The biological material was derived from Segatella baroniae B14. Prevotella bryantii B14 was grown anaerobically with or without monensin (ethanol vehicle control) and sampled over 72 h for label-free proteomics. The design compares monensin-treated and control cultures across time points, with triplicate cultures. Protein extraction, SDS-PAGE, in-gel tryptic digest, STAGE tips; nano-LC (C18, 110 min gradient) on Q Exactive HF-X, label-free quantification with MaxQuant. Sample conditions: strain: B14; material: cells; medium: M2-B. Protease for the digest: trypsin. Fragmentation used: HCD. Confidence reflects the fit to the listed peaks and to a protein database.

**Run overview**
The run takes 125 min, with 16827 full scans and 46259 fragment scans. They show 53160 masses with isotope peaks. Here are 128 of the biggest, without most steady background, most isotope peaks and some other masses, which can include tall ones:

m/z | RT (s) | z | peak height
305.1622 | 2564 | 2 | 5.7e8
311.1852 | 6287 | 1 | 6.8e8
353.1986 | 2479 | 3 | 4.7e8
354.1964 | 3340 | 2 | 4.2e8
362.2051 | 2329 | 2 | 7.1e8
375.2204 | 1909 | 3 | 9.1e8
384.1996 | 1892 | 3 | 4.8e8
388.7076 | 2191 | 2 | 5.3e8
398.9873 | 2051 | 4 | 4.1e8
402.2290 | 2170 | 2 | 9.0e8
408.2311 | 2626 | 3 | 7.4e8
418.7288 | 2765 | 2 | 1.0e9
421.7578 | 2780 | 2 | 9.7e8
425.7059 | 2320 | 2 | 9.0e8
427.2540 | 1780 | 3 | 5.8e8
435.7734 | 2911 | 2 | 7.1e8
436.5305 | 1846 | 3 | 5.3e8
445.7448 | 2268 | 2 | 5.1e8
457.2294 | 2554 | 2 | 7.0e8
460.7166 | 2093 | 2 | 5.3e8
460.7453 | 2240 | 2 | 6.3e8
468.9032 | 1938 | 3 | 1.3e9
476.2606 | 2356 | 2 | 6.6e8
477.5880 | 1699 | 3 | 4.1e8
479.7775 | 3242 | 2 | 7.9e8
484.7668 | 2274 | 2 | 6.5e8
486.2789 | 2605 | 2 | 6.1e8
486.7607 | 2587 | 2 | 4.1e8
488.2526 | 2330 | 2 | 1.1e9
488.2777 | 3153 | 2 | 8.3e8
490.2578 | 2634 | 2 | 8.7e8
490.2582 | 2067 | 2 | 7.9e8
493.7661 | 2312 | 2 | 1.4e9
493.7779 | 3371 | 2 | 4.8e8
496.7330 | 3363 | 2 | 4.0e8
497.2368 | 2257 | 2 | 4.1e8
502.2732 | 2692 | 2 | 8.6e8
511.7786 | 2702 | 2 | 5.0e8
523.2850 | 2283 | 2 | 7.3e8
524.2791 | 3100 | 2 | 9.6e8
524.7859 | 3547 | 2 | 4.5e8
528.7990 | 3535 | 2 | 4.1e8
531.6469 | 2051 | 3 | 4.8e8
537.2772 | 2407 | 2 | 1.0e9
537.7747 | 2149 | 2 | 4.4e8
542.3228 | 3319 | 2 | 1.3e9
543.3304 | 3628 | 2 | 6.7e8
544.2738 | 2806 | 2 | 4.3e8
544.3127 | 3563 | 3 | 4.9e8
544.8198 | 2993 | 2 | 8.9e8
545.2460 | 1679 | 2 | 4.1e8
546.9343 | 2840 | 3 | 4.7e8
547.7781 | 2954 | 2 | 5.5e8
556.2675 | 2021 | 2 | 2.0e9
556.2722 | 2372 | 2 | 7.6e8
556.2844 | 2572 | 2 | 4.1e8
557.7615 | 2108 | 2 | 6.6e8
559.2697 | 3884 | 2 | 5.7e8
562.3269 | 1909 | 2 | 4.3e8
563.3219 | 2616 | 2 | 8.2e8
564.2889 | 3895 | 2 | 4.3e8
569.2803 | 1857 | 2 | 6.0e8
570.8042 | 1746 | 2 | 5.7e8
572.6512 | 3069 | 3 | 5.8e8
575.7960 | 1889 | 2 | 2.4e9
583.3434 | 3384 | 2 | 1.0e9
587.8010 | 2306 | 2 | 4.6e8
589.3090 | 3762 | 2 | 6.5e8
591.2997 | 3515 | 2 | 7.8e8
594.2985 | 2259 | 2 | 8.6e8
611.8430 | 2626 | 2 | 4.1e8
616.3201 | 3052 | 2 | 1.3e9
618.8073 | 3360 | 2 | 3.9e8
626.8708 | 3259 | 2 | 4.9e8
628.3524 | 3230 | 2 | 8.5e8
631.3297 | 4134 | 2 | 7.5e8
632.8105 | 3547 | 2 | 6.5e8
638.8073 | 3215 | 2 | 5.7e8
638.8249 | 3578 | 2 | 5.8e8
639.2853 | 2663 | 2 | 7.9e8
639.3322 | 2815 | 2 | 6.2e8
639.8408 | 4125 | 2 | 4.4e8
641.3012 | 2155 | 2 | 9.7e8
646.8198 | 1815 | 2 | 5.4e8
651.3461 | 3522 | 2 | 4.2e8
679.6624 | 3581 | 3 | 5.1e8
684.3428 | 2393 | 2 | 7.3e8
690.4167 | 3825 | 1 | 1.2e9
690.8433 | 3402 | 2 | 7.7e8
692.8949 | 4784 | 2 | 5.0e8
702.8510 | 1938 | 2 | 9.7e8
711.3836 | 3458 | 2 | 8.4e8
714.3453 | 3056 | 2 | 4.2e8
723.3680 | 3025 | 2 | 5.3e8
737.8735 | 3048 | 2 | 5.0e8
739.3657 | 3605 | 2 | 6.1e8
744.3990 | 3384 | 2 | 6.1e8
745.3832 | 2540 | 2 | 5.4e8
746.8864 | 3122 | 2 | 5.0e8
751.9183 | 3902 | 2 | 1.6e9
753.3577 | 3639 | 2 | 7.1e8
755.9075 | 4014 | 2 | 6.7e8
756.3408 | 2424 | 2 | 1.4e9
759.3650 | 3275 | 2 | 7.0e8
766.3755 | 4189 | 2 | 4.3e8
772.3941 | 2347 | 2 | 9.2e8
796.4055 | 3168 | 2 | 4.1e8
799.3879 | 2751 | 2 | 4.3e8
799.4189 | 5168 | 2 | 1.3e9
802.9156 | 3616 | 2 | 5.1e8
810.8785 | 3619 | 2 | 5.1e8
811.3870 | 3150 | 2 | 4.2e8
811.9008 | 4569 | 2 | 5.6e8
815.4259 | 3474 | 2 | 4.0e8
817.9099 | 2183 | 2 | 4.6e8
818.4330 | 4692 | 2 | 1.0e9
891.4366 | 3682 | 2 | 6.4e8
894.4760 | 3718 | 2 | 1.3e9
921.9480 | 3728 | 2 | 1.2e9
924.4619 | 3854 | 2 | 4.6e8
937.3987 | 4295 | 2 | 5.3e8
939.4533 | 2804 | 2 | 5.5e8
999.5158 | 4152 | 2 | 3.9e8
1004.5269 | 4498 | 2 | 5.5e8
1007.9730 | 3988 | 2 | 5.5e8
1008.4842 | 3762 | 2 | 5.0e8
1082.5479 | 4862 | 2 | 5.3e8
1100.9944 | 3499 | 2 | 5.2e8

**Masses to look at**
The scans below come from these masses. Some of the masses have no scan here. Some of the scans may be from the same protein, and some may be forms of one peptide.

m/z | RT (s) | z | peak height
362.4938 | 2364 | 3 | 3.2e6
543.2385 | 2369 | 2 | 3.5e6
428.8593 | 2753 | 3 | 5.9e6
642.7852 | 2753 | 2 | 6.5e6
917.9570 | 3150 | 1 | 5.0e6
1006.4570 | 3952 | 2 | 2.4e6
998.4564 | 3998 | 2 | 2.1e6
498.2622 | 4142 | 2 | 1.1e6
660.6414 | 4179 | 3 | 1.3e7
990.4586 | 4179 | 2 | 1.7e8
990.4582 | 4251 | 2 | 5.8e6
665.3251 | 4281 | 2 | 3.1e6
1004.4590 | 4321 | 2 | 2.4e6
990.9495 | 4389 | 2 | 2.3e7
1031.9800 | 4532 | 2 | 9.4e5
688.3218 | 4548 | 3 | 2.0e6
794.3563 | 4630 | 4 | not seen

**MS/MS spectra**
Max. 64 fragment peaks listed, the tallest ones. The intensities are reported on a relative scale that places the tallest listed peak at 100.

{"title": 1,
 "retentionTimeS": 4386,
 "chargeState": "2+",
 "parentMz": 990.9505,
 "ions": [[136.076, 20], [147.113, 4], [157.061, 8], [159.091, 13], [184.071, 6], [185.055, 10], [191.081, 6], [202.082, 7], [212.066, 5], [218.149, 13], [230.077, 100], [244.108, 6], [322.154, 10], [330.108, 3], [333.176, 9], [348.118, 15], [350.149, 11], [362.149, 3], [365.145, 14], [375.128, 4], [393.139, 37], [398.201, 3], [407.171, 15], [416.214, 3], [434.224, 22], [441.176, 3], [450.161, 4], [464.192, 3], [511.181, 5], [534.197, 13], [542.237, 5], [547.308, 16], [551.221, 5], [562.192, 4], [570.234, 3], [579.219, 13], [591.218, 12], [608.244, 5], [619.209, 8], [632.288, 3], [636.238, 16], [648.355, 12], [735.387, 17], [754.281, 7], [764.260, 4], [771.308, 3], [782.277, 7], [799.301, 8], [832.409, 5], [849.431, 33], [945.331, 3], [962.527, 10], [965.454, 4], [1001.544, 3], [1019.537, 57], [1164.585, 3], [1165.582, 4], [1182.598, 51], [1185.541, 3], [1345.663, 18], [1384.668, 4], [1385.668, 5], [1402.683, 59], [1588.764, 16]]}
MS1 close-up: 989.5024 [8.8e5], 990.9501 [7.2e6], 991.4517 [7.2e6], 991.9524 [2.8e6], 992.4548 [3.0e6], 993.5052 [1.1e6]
What each peak is:
ion	m/z
b2	230.077
y13	1402.683
y10	1019.537
y11	1182.598
b3	393.139
y8	849.431
y4	434.224
immonium Y	136.076
y12	1345.663
y7	735.387
b5	636.238
y14	1588.764
y5	547.308
int YWG	407.171
a3	365.145
b4	579.219
y2	218.149
immonium W	159.091
y6	648.355
int YW	350.149
int YW-CO	322.154
y3	333.176
b5-NH3	619.209
b6	799.301
a2	202.082
b6-NH3	782.277
int WG	244.108
a4	551.221
y8-NH3	832.409
a5	608.244
y13-NH3	1385.668
b2-H2O	212.066
y1	147.113
y13-H2O	1384.668
b4-NH3	562.192
b3-H2O	375.128
y11-NH3	1165.582
a6	771.308
y11-H2O	1164.585
int GYYG	441.176
b7-NH3	945.331
y4-H2O	416.214
int YWGY	570.234
Peptide call: NN[Deamidated]YWGYYGINSTLTDAK
ID confidence: highly likely, 85%
Close rivals: N[Deamidated]NYWGYYGINSTLTDAK - less likely, 10%
Source protein: Outer membrane protein (PBR_0332, D8DXY3, Segatella baroniae)

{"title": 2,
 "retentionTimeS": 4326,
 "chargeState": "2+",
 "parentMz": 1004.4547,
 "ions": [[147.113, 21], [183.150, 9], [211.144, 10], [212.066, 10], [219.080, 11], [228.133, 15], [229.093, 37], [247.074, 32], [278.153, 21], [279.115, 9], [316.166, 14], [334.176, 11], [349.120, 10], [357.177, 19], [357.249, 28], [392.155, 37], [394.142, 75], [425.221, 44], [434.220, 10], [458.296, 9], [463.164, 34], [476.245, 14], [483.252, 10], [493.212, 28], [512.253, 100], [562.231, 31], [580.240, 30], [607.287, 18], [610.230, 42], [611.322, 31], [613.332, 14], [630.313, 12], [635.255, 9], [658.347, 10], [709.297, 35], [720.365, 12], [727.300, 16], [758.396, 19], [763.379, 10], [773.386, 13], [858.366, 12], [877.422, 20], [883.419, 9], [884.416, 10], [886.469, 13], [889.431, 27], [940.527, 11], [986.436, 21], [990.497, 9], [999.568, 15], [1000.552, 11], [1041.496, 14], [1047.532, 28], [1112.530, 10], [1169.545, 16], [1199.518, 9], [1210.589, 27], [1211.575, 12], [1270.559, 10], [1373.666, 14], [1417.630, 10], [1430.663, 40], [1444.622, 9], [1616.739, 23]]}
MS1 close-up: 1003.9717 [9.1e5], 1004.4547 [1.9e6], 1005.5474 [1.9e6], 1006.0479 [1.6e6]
What each peak is:
ion	m/z
y13	1430.663
b2	229.093
b3	392.155
y10	1047.532
y11	1210.589
y14	1616.739
y1	147.113
y8	877.422
y12	1373.666
int YGI	334.176
b2-NH3	212.066
y7	763.379
y4	434.220
b5	635.255
y9	990.497
Peptide call: NNYWGYYGINS[Formyl]TLTDAK
ID confidence: about even, 55%
Close rivals: NNYWGYYGINST[Formyl]LTDAK - less likely, 30%
Source protein: Outer membrane protein (PBR_0332, D8DXY3, Segatella baroniae)

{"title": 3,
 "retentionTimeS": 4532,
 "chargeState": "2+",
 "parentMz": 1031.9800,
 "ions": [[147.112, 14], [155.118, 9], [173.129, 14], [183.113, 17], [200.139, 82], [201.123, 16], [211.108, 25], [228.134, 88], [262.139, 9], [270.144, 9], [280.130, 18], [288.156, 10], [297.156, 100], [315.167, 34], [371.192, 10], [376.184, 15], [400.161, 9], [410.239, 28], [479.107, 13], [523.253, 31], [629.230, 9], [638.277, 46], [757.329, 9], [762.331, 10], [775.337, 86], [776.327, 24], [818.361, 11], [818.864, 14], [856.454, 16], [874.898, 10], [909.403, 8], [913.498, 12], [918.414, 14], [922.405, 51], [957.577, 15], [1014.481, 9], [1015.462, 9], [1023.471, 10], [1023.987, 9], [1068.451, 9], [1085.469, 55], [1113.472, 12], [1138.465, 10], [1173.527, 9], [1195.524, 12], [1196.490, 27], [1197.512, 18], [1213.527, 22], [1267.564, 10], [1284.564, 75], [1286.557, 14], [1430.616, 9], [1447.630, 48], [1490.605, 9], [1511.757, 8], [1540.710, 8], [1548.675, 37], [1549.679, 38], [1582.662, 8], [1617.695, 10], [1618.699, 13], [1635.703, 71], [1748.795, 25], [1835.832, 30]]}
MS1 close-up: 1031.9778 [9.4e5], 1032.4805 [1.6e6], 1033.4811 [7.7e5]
What each peak is:
ion	m/z
b3-H2O	297.156
b2	228.134
y6	775.337
a2	200.139
y10	1284.564
y13	1635.703
y8	1085.469
y7	922.405
y11	1447.630
y5	638.277
y12 isotope	1549.679
y12	1548.675
b3	315.167
y4	523.253
y15	1835.832
b4-H2O	410.239
y9-NH3	1196.490
y14	1748.795
b2-NH3	211.108
y9	1213.527
int LS-H2O	183.113
int LS	201.123
y3	376.184
y15++	918.414
y13++ isotope	818.864
int LS-CO	173.129
y1	147.112
y13-H2O isotope	1618.699
y9-H2O	1195.524
y13++	818.361
y13-H2O	1617.695
int SLS	288.156
y14++	874.898
prec-NH3++	1023.471
y8-NH3	1068.451
int SLS-H2O	270.144
y2	262.139
y6-H2O	757.329
int FHD	400.161
b13	1540.710
y15-H2O++	909.403
Peptide call: NLSLSTYAQYFHDFNDK
ID confidence: almost certain, 99%
Source protein: Outer membrane protein (PBR_0332, D8DXY3, Segatella baroniae)

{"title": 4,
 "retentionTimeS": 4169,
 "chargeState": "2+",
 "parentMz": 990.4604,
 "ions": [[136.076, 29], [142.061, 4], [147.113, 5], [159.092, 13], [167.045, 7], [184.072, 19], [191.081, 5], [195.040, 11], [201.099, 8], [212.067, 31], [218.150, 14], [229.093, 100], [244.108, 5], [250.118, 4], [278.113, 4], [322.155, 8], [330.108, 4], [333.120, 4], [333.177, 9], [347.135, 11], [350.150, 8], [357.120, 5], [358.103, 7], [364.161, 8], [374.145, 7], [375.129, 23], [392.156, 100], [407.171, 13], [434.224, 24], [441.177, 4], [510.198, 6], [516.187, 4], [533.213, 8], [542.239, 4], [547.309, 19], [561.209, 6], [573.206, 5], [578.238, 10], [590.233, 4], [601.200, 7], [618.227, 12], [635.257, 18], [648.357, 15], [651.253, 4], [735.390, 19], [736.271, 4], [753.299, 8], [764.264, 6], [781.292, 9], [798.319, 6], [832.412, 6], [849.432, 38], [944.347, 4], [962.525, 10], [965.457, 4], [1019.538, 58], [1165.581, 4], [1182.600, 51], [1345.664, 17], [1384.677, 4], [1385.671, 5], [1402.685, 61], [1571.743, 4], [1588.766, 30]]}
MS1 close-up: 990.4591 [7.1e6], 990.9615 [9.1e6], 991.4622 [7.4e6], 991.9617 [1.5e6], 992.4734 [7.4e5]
Against scan 1, the neutral mass is about 0.98 Da lighter. The peaks in common include that scan's y6, y7, y8, y10, y11, y12, y13 and y14. Moved by the same mass: scan 1's b2 to 229.093, b3 to 392.156, b4 to 578.238, b5 to 635.257, b6 to 798.319.
What each peak is:
ion	m/z
b3	392.156
b2	229.093
y13	1402.685
y10	1019.538
y11	1182.600
y8	849.432
b2-NH3	212.067
y14	1588.766
immonium Y	136.076
y4	434.224
b3-NH3	375.129
y5	547.309
y7	735.390
b5	635.257
y12	1345.664
y6	648.357
y2	218.150
int YWG	407.171
immonium W	159.092
b5-NH3	618.227
b4	578.238
y3	333.177
b6-NH3	781.292
a3	364.161
int YW-CO	322.155
int YW	350.150
a2	201.099
b3-H2O	374.145
b4-NH3	561.209
b6	798.319
y8-NH3	832.412
y13-NH3	1385.671
y1	147.113
int WG	244.108
int NY-CO	250.118
y13-H2O	1384.677
y14-NH3	1571.743
int NY	278.113
int GYYG	441.177
y11-NH3	1165.581
Peptide call: NNYWGYYGINSTLTDAK
ID confidence: almost certain, 99%
Source protein: Outer membrane protein (PBR_0332, D8DXY3, Segatella baroniae)

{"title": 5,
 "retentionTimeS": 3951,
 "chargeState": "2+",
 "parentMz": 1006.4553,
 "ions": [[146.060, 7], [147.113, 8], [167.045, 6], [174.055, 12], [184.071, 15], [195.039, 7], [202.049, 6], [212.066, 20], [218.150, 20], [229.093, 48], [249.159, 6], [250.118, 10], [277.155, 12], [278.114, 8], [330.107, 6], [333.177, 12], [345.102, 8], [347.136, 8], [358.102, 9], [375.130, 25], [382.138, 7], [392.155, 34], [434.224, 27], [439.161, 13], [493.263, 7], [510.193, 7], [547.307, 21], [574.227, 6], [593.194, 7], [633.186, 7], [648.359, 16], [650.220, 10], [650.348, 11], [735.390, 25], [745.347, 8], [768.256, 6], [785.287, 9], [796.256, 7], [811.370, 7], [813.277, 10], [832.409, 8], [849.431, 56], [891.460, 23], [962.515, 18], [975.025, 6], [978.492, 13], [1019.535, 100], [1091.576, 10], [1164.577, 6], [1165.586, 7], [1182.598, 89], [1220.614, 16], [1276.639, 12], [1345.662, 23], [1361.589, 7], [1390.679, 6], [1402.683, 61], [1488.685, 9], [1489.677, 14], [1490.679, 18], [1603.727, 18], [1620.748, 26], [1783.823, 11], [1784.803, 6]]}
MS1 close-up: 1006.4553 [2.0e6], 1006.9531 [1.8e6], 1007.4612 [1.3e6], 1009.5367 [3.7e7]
Relative to scan 4, this peptide measures about 31.99 Da heavier. Shared peaks include that scan's y5, y6, y7, y8, y10, y11, y12 and y13. Shifted by that mass: that scan's y14 to 1620.748.
What each peak is:
ion	m/z
y10	1019.535
y11	1182.598
y13	1402.683
y8	849.431
b2	229.093
b3	392.155
y4	434.224
y14	1620.748
b3-NH3	375.130
y7	735.390
y12	1345.662
y5	547.307
b2-NH3	212.066
y2	218.150
y9	962.515
y14-NH3	1603.727
y6	648.359
int YW[Dioxidation]G	439.161
y3	333.177
y15	1783.823
int NY-CO	250.118
b6-NH3	813.277
b5-NH3	650.220
int NY	278.114
y1	147.113
y8-NH3	832.409
b4-NH3	593.194
int YW[Dioxidation]	382.138
Peptide call: NNYW[Dioxidation]GYYGINSTLTDAK
ID confidence: highly likely, 90%
Source protein: Outer membrane protein (PBR_0332, D8DXY3, Segatella baroniae)

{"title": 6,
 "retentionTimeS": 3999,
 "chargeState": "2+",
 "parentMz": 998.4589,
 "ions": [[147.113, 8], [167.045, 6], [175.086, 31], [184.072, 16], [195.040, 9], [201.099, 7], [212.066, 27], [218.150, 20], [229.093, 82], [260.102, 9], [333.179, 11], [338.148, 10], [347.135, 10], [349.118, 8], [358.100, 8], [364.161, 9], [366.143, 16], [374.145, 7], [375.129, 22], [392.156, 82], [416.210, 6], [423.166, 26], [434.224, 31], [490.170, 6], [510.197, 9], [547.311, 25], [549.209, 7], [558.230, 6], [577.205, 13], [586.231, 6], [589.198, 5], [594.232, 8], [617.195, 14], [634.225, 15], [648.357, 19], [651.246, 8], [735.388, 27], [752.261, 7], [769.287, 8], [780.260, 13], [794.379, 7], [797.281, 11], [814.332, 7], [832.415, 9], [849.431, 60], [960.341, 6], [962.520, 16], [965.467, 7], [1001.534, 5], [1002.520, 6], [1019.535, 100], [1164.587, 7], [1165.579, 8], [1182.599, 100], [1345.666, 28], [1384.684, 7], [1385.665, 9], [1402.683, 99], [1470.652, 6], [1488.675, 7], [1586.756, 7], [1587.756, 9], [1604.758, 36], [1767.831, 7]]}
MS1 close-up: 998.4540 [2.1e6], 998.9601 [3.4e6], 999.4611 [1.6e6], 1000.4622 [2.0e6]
Compared with scan 4, the neutral mass is about 16.00 Da heavier. Shared peaks include scan 4's y5, y6, y7, y8, y10, y11, y12 and y13. Shifted by that mass: scan 4's b4 to 594.232, b5 to 651.246, y14 to 1604.758.
What each peak is:
ion	m/z
y10	1019.535
y11	1182.599
y13	1402.683
b3	392.156
b2	229.093
y8	849.431
y14	1604.758
y4	434.224
y12	1345.666
y7	735.388
b2-NH3	212.066
int YW[Oxidation]G	423.166
y5	547.311
b3-NH3	375.129
y2	218.150
y6	648.357
int YW[Oxidation]	366.143
y9	962.520
b5-NH3	634.225
b4-NH3	577.205
y3	333.179
b6-NH3	797.281
int YW[Oxidation]-CO	338.148
int W[Oxidation]G	260.102
a3	364.161
y13-NH3	1385.665
y14-H2O isotope	1587.756
b5	651.246
y1	147.113
b4	594.232
y11-NH3	1165.579
y11-H2O	1164.587
y13-H2O	1384.684
y15	1767.831
b3-H2O	374.145
y14-H2O	1586.756
a2	201.099
y4-H2O	416.210
int YW[Oxidation]GY	586.231
y10-H2O	1001.534
Peptide call: NNYW[Oxidation]GYYGINSTLTDAK
ID confidence: highly likely, 90%
Source protein: Outer membrane protein (PBR_0332, D8DXY3, Segatella baroniae)

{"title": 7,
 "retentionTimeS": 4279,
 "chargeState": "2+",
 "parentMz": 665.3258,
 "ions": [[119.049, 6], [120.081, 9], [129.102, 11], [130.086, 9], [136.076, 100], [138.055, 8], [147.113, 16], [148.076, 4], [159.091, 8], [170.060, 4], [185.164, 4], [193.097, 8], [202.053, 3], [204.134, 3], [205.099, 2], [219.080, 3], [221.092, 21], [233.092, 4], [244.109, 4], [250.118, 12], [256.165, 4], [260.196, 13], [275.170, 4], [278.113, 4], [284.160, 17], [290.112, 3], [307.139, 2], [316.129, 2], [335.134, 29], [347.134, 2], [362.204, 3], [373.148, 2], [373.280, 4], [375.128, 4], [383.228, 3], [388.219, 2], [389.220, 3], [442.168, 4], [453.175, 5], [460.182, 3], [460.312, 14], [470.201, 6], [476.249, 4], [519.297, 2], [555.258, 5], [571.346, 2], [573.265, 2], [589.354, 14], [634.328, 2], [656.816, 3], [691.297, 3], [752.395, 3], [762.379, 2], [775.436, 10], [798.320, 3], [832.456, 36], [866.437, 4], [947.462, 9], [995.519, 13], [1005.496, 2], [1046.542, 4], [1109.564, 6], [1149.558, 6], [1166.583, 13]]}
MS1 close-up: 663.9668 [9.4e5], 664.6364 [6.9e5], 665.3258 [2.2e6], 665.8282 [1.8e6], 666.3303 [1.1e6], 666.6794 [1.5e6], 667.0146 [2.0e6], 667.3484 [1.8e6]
What each peak is:
ion	m/z
immonium Y	136.076
y7	832.456
b3	335.134
b2	221.092
y1	147.113
y4	460.312
y5	589.354
y8	995.519
y2	260.196
y10	1166.583
int NY-CO	250.118
y1-H2O	129.102
y6	775.436
y1-NH3	130.086
immonium W	159.091
a2	193.097
y10-NH3	1149.558
y9	1109.564
int NY	278.113
int GW	244.109
y3	373.280
int GWES	460.182
prec-NH3++	656.816
int WE	316.129
y6++	388.219
int GWE	373.148
a3	307.139
y5-H2O	571.346
Peptide call: YGNYGWESILK
ID confidence: almost certain, 99%
Source protein: Outer membrane protein (PBR_0332, D8DXY3, Segatella baroniae)

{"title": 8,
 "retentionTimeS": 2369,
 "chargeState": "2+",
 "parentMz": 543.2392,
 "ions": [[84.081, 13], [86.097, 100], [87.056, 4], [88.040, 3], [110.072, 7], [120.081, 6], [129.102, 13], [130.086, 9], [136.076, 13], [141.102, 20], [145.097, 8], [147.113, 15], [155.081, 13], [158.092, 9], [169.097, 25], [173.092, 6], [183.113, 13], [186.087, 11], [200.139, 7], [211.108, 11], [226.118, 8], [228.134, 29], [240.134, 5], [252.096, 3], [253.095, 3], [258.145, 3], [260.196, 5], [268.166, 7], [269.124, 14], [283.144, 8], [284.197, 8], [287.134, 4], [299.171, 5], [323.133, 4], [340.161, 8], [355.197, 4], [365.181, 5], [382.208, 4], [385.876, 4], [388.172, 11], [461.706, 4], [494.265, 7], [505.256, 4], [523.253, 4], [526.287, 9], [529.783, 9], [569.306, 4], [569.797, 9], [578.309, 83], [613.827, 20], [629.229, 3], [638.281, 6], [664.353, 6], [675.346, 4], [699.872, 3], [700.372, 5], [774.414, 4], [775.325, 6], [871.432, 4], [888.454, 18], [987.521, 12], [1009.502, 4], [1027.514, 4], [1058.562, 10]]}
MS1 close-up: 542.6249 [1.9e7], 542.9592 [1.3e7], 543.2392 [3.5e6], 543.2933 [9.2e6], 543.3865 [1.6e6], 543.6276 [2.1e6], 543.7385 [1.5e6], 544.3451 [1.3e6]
Against scan 3, this peptide measures about 977.48 Da lighter. Shared peaks include that scan's y1, y4, y5 and y6.
What each peak is:
ion	m/z
y1	147.113
y1-H2O	129.102
immonium Y	136.076
immonium K-NH3	84.081
y6++	388.172
y1-NH3	130.086
a2	283.144
immonium H	110.072
y5	638.281
y6	775.325
immonium F	120.081
y4	523.253
immonium N	87.056
y7++	461.706
immonium D	88.040
Peptide call: YFHDFNDK
ID confidence: highly likely, 90%
Source protein: Outer membrane protein (PBR_0332, D8DXY3, Segatella baroniae)

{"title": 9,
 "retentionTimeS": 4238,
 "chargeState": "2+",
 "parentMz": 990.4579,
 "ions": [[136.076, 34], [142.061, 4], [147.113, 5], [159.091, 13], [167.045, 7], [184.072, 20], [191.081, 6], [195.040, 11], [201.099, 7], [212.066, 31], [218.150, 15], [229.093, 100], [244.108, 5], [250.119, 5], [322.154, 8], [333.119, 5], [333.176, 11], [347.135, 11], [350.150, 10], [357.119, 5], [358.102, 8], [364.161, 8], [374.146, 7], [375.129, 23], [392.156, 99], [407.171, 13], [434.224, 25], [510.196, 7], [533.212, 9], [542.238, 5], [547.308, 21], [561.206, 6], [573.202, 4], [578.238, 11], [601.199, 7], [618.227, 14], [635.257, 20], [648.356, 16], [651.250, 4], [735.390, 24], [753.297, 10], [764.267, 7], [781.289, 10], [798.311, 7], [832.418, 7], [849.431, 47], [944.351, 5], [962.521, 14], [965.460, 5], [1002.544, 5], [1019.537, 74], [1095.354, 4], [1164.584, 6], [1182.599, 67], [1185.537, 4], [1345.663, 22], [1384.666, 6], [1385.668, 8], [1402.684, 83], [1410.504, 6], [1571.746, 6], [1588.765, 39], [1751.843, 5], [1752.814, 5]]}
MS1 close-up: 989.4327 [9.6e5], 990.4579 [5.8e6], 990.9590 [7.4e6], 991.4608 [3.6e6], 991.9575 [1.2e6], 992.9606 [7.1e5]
Same precursor as scan 4. The peaks in common include that scan's y6, y7, y8, y10, y11, y12, y13 and y14.
What each peak is:
ion	m/z
b2	229.093
b3	392.156
y13	1402.684
y10	1019.537
y11	1182.599
y8	849.431
y14	1588.765
immonium Y	136.076
b2-NH3	212.066
y4	434.224
y7	735.390
b3-NH3	375.129
y12	1345.663
y5	547.308
b5	635.257
y6	648.356
y2	218.150
b5-NH3	618.227
y9	962.521
int YWG	407.171
immonium W	159.091
b4	578.238
y3	333.176
int YW	350.150
b6-NH3	781.289
int YW-CO	322.154
a3	364.161
y13-NH3	1385.668
b3-H2O	374.146
a2	201.099
y13-H2O	1384.666
b4-NH3	561.206
y14-NH3	1571.746
y11-H2O	1164.584
y1	147.113
b7-NH3	944.351
int WG	244.108
Peptide call: NNYWGYYGINSTLTDAK
ID confidence: almost certain, 99%
Source protein: Outer membrane protein (PBR_0332, D8DXY3, Segatella baroniae)

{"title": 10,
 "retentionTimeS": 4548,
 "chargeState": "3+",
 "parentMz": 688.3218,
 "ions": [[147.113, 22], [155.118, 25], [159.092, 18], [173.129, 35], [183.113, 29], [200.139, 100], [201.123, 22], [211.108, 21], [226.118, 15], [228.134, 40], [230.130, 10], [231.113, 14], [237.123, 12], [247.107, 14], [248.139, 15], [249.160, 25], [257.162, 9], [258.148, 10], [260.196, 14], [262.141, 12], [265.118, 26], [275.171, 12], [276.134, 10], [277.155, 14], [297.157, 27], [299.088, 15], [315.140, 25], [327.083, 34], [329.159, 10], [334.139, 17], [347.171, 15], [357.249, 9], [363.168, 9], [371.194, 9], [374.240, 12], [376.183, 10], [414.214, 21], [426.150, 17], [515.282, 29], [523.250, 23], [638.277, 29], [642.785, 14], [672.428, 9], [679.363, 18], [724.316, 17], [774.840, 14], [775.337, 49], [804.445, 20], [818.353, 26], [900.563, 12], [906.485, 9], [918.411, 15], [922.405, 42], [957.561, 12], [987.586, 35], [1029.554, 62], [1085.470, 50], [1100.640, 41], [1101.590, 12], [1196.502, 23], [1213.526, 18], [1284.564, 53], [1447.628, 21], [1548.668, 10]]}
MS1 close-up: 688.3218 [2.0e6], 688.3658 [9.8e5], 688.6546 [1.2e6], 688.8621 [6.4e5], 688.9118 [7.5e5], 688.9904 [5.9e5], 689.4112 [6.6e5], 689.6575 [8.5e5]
The same neutral mass as scan 3, at another charge and at about the same time. The peaks in common include scan 3's y7, y8, y9, y10, y11, y12, y13++ and y15++.
What each peak is:
ion	m/z
a2	200.139
y10	1284.564
y8	1085.470
y6	775.337
y7	922.405
b2	228.134
int LS-CO	173.129
int LS-H2O	183.113
y5	638.277
b5	515.282
b3-H2O	297.157
int TY	265.118
y13++	818.353
y9-NH3	1196.502
y4	523.250
int LS	201.123
y1	147.113
y11	1447.628
b2-NH3	211.108
y9	1213.526
y11++	724.316
y15++	918.411
int TY-H2O	247.107
y10++	642.785
y12++	774.840
int TY-CO	237.123
y2	262.141
y3	376.183
y12	1548.668
int YAQ	363.168
Peptide call: NLSLSTYAQYFHDFNDK
ID confidence: almost certain, 99%
Source protein: Outer membrane protein (PBR_0332, D8DXY3, Segatella baroniae)

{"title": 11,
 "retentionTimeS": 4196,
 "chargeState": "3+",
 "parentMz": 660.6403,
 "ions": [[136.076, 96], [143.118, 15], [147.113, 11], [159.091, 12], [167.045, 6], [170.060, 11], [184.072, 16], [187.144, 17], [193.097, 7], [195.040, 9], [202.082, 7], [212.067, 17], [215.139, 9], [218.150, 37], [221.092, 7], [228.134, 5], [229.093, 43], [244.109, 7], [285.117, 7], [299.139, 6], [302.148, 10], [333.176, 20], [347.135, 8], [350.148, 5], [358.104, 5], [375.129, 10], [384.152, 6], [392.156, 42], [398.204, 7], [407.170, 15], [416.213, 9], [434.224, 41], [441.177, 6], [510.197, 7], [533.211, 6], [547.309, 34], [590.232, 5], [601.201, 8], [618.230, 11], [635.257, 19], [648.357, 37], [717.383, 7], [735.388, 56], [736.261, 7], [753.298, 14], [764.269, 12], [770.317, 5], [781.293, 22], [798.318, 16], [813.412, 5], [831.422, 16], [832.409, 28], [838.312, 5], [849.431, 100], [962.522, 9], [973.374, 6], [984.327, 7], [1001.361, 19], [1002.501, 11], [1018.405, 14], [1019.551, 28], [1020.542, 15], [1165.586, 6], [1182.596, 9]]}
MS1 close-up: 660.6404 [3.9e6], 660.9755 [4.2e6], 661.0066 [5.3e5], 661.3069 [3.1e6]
The same neutral mass as scan 9, at another charge. The peaks in common include that scan's y3, y4, y5, y6, y7, y8, y9 and y11.
What each peak is:
ion	m/z
y8	849.431
immonium Y	136.076
y7	735.388
b2	229.093
b3	392.156
y4	434.224
y2	218.150
y6	648.357
y5	547.309
y8-NH3	832.409
b6-NH3	781.293
y3	333.176
b5	635.257
int TL-CO	187.144
b2-NH3	212.067
b6	798.318
int NS-H2O	184.072
y8-H2O	831.422
int YWG	407.170
b8	1018.405
immonium W	159.091
b5-NH3	618.230
y1	147.113
y10-NH3	1002.501
b3-NH3	375.129
int TL	215.139
y11	1182.596
y4-H2O	416.213
y9	962.522
int NS	202.082
int WG	244.109
int GY	221.092
int GY-CO	193.097
y7-H2O	717.383
int GYYG	441.177
int GYY	384.152
int IN	228.134
int YW	350.148
Peptide call: NNYWGYYGINSTLTDAK
ID confidence: almost certain, 99%
Source protein: Outer membrane protein (PBR_0332, D8DXY3, Segatella baroniae)

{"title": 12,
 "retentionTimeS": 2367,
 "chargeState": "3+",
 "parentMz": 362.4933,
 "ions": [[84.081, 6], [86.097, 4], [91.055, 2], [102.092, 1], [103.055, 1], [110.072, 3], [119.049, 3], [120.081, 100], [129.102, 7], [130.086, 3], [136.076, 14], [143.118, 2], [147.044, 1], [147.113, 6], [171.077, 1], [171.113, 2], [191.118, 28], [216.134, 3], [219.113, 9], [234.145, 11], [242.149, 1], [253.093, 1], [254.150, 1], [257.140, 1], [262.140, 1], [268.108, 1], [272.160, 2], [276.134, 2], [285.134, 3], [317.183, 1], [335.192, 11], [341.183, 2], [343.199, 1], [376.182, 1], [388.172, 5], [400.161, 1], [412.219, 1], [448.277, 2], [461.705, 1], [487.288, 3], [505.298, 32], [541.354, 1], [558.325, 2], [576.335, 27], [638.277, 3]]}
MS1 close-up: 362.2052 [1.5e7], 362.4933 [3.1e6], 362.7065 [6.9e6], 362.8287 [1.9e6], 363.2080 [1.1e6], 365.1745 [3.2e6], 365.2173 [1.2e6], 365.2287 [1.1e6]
The same neutral mass as scan 8, at another charge and at about the same time. Shared peaks include that scan's y1, y5, y6++ and y7++.
What each peak is:
ion	m/z
immonium F	120.081
immonium Y	136.076
y1-H2O	129.102
y1	147.113
immonium K-NH3	84.081
y6++	388.172
immonium H	110.072
int FH	285.134
y1-NH3	130.086
y5	638.277
y7++	461.705
int FHD	400.161
y2	262.140
int HD	253.093
int FH-CO	257.140
y3	376.182
Peptide call: YFHDFNDK
ID confidence: highly likely, 95%
Source protein: Outer membrane protein (PBR_0332, D8DXY3, Segatella baroniae)

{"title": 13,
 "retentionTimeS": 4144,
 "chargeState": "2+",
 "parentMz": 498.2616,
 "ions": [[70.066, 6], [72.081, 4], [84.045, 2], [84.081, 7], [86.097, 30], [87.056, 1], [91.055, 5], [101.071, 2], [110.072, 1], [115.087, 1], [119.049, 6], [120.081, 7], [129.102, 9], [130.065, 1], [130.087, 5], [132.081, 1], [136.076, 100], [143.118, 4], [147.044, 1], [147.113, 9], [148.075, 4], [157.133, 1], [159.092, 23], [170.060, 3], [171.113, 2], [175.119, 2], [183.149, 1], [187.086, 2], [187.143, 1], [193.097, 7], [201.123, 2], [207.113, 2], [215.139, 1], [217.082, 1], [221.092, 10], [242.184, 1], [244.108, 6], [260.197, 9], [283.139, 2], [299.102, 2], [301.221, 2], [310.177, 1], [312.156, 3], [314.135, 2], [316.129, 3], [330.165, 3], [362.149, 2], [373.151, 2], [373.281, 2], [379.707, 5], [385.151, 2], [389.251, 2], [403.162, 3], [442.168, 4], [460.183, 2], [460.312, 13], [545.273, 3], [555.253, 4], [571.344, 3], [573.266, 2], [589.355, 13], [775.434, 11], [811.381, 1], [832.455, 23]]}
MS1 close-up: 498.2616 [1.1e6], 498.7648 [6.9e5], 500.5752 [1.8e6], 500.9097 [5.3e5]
Compared with scan 7, the neutral mass is about 334.13 Da lighter. The peaks in common include scan 7's b2, y1, y2, y3, y4, y5, y6 and y7.
What each peak is:
ion	m/z
immonium Y	136.076
immonium L/I	86.097
y7	832.455
immonium W	159.092
y5	589.355
y4	460.312
y6	775.434
b2	221.092
y2	260.197
y1	147.113
y1-H2O	129.102
a2	193.097
immonium K-NH3	84.081
int GW	244.108
y1-NH3	130.087
y6-NH3++	379.707
int WE	316.129
int WES	403.162
int ESI-H2O	312.156
y5-H2O	571.344
int ESI	330.165
immonium E-H2O	84.045
int GWES	460.183
y3	373.281
int GWE	373.151
int WES-H2O	385.151
int SI	201.123
int ES	217.082
y2-H2O	242.184
Peptide call: YGWESILK
ID confidence: almost certain, 99%
Source protein: Outer membrane protein (PBR_0332, D8DXY3, Segatella baroniae)

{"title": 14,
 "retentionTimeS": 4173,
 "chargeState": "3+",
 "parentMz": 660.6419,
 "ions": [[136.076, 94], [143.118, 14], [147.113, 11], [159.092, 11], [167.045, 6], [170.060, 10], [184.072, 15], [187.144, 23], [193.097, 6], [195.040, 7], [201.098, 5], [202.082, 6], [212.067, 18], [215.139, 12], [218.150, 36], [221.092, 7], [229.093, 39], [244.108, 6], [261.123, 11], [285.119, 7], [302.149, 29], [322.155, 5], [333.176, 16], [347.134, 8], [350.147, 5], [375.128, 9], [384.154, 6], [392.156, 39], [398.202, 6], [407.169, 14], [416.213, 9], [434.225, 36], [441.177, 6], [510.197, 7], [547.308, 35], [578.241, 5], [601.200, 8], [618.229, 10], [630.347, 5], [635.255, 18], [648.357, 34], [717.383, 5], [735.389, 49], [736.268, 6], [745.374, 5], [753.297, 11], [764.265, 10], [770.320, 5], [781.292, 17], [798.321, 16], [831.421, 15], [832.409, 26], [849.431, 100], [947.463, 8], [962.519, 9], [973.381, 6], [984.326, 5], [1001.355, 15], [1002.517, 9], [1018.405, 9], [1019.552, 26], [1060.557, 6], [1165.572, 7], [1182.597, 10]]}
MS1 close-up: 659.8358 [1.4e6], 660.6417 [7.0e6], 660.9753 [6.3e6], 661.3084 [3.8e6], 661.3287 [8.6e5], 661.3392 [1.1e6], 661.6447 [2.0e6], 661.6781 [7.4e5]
The same neutral mass as scan 4, in a different charge state and at about the same time. The peaks in common include scan 4's y2, y3, y4, y5, y6, y7, y8 and y11.
What each peak is:
ion	m/z
y8	849.431
immonium Y	136.076
y7	735.389
b2	229.093
b3	392.156
y4	434.225
y2	218.150
y5	547.308
y6	648.357
y8-NH3	832.409
int TL-CO	187.144
b5	635.255
b2-NH3	212.067
b6-NH3	781.292
y3	333.176
b6	798.321
y8-H2O	831.421
int NS-H2O	184.072
int YWG	407.169
int TL	215.139
y1	147.113
immonium W	159.092
y11	1182.597
b5-NH3	618.229
y10-NH3	1002.517
b3-NH3	375.128
b8	1018.405
y9	962.519
y4-H2O	416.213
int GY	221.092
y11-NH3	1165.572
int WG	244.108
int GYYG	441.177
int NS	202.082
int GY-CO	193.097
int GYY	384.154
y7-H2O	717.383
y6-H2O	630.347
b4	578.241
int YW-CO	322.155
a2	201.098
int YW	350.147
Peptide call: NNYWGYYGINSTLTDAK
ID confidence: almost certain, 99%
Source protein: Outer membrane protein (PBR_0332, D8DXY3, Segatella baroniae)

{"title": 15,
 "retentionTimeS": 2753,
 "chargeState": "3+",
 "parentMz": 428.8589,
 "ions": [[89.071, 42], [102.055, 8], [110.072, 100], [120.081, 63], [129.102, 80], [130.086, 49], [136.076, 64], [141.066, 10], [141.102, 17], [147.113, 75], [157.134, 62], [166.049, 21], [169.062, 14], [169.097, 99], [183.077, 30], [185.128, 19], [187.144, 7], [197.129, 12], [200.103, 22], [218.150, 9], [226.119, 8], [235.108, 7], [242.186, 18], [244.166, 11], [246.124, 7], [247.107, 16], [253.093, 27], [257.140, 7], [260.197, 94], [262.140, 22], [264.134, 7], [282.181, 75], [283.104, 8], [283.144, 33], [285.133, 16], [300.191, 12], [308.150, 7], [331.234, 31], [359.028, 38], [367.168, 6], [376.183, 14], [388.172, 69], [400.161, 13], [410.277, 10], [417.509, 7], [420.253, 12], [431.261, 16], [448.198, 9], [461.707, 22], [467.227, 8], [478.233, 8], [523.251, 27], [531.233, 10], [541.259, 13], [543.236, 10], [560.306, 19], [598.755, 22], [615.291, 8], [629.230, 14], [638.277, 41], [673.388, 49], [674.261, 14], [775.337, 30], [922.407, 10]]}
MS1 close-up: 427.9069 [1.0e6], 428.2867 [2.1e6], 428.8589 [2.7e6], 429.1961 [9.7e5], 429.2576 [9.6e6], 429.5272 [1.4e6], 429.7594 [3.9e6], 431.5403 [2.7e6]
Compared with scan 8, the neutral mass is about 199.09 Da heavier. Shared peaks include scan 8's y1, y4, y5, y6, y6++ and y7++.
What each peak is:
ion	m/z
immonium H	110.072
y1-H2O	129.102
y1	147.113
y6++	388.172
immonium Y	136.076
immonium F	120.081
y1-NH3	130.086
y5	638.277
b2-NH3	183.077
y6	775.337
y4	523.251
y7++	461.707
y9-NH3++	598.755
b2	200.103
y2	262.140
y3	376.183
int FHD	400.161
y8++	543.236
y7	922.407
int YFH	448.198
Peptide call: AQYFHDFNDK
ID confidence: almost certain, 99%
Source protein: Outer membrane protein (PBR_0332, D8DXY3, Segatella baroniae)

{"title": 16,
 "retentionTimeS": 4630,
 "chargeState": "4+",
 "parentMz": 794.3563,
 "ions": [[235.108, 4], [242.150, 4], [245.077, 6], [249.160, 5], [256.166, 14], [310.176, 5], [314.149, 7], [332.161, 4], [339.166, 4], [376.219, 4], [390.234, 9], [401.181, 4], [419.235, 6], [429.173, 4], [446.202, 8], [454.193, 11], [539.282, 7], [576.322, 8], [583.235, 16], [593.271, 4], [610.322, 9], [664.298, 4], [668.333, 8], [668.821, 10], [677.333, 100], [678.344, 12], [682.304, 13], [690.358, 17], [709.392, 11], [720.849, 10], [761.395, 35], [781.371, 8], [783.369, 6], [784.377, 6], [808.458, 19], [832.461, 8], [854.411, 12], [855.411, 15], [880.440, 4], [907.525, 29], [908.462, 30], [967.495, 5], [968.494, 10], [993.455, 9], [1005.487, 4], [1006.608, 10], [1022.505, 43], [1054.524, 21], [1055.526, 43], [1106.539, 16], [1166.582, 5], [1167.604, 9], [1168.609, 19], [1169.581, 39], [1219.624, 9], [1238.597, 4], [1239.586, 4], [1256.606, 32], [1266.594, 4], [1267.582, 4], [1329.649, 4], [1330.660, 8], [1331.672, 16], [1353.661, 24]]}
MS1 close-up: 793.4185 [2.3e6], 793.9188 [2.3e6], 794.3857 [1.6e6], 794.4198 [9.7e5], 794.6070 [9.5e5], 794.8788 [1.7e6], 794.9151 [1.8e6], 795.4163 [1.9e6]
What each peak is:
ion	m/z
y7	832.461
y10	1166.582
y11	1329.649
Peptide call: QTTDYSPSFQNNNNAYYGNYGWESILK
ID confidence: about even, 60%
Source protein: Outer membrane protein (PBR_0332, D8DXY3, Segatella baroniae), if the peptide is right
Further peaks fit a co-eluting peptide: GVVYISLADNMLYK/2 at m/z 793.42, with b3 256.166, y2 310.176, y6 783.369, y7 854.411, y8 967.495, y9 1054.524, y10 1167.604

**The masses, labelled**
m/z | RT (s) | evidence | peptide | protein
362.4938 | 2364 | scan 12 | YFHDFNDK | Outer membrane protein (D8DXY3)
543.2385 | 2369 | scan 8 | YFHDFNDK | Outer membrane protein (D8DXY3)
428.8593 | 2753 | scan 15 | AQYFHDFNDK | Outer membrane protein (D8DXY3)
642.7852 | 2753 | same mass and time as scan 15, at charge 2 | AQYFHDFNDK | Outer membrane protein (D8DXY3)
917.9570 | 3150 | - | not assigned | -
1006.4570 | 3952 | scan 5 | NNYW[Dioxidation]GYYGINSTLTDAK | Outer membrane protein (D8DXY3)
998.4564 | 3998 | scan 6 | NNYW[Oxidation]GYYGINSTLTDAK | Outer membrane protein (D8DXY3)
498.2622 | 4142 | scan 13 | YGWESILK | Outer membrane protein (D8DXY3)
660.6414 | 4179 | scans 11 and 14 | NNYWGYYGINSTLTDAK | Outer membrane protein (D8DXY3)
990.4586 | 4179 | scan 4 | NNYWGYYGINSTLTDAK | Outer membrane protein (D8DXY3)
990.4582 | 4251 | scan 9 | NNYWGYYGINSTLTDAK | Outer membrane protein (D8DXY3)
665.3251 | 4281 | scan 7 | YGNYGWESILK | Outer membrane protein (D8DXY3)
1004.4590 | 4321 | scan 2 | NNYWGYYGINS[Formyl]TLTDAK (site uncertain) | Outer membrane protein (D8DXY3)
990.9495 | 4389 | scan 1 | NN[Deamidated]YWGYYGINSTLTDAK (site uncertain) | Outer membrane protein (D8DXY3)
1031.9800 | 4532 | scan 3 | NLSLSTYAQYFHDFNDK | Outer membrane protein (D8DXY3)
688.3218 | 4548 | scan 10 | NLSLSTYAQYFHDFNDK | Outer membrane protein (D8DXY3)
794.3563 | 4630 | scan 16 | QTTDYSPSFQNNNNAYYGNYGWESILK (uncertain) | Outer membrane protein (D8DXY3), if the peptide is right

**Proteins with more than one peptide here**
- Scans 1, 2, 3, 4, 5, 6, 7, 8, 9, 10, 11, 12, 13, 14 and 15: 6 peptides of Outer membrane protein (PBR_0332, D8DXY3, Segatella baroniae). These scans cover residues 506-516, 518-534 and 556-572 of its 1030 residues. Scan 16 may belong here too.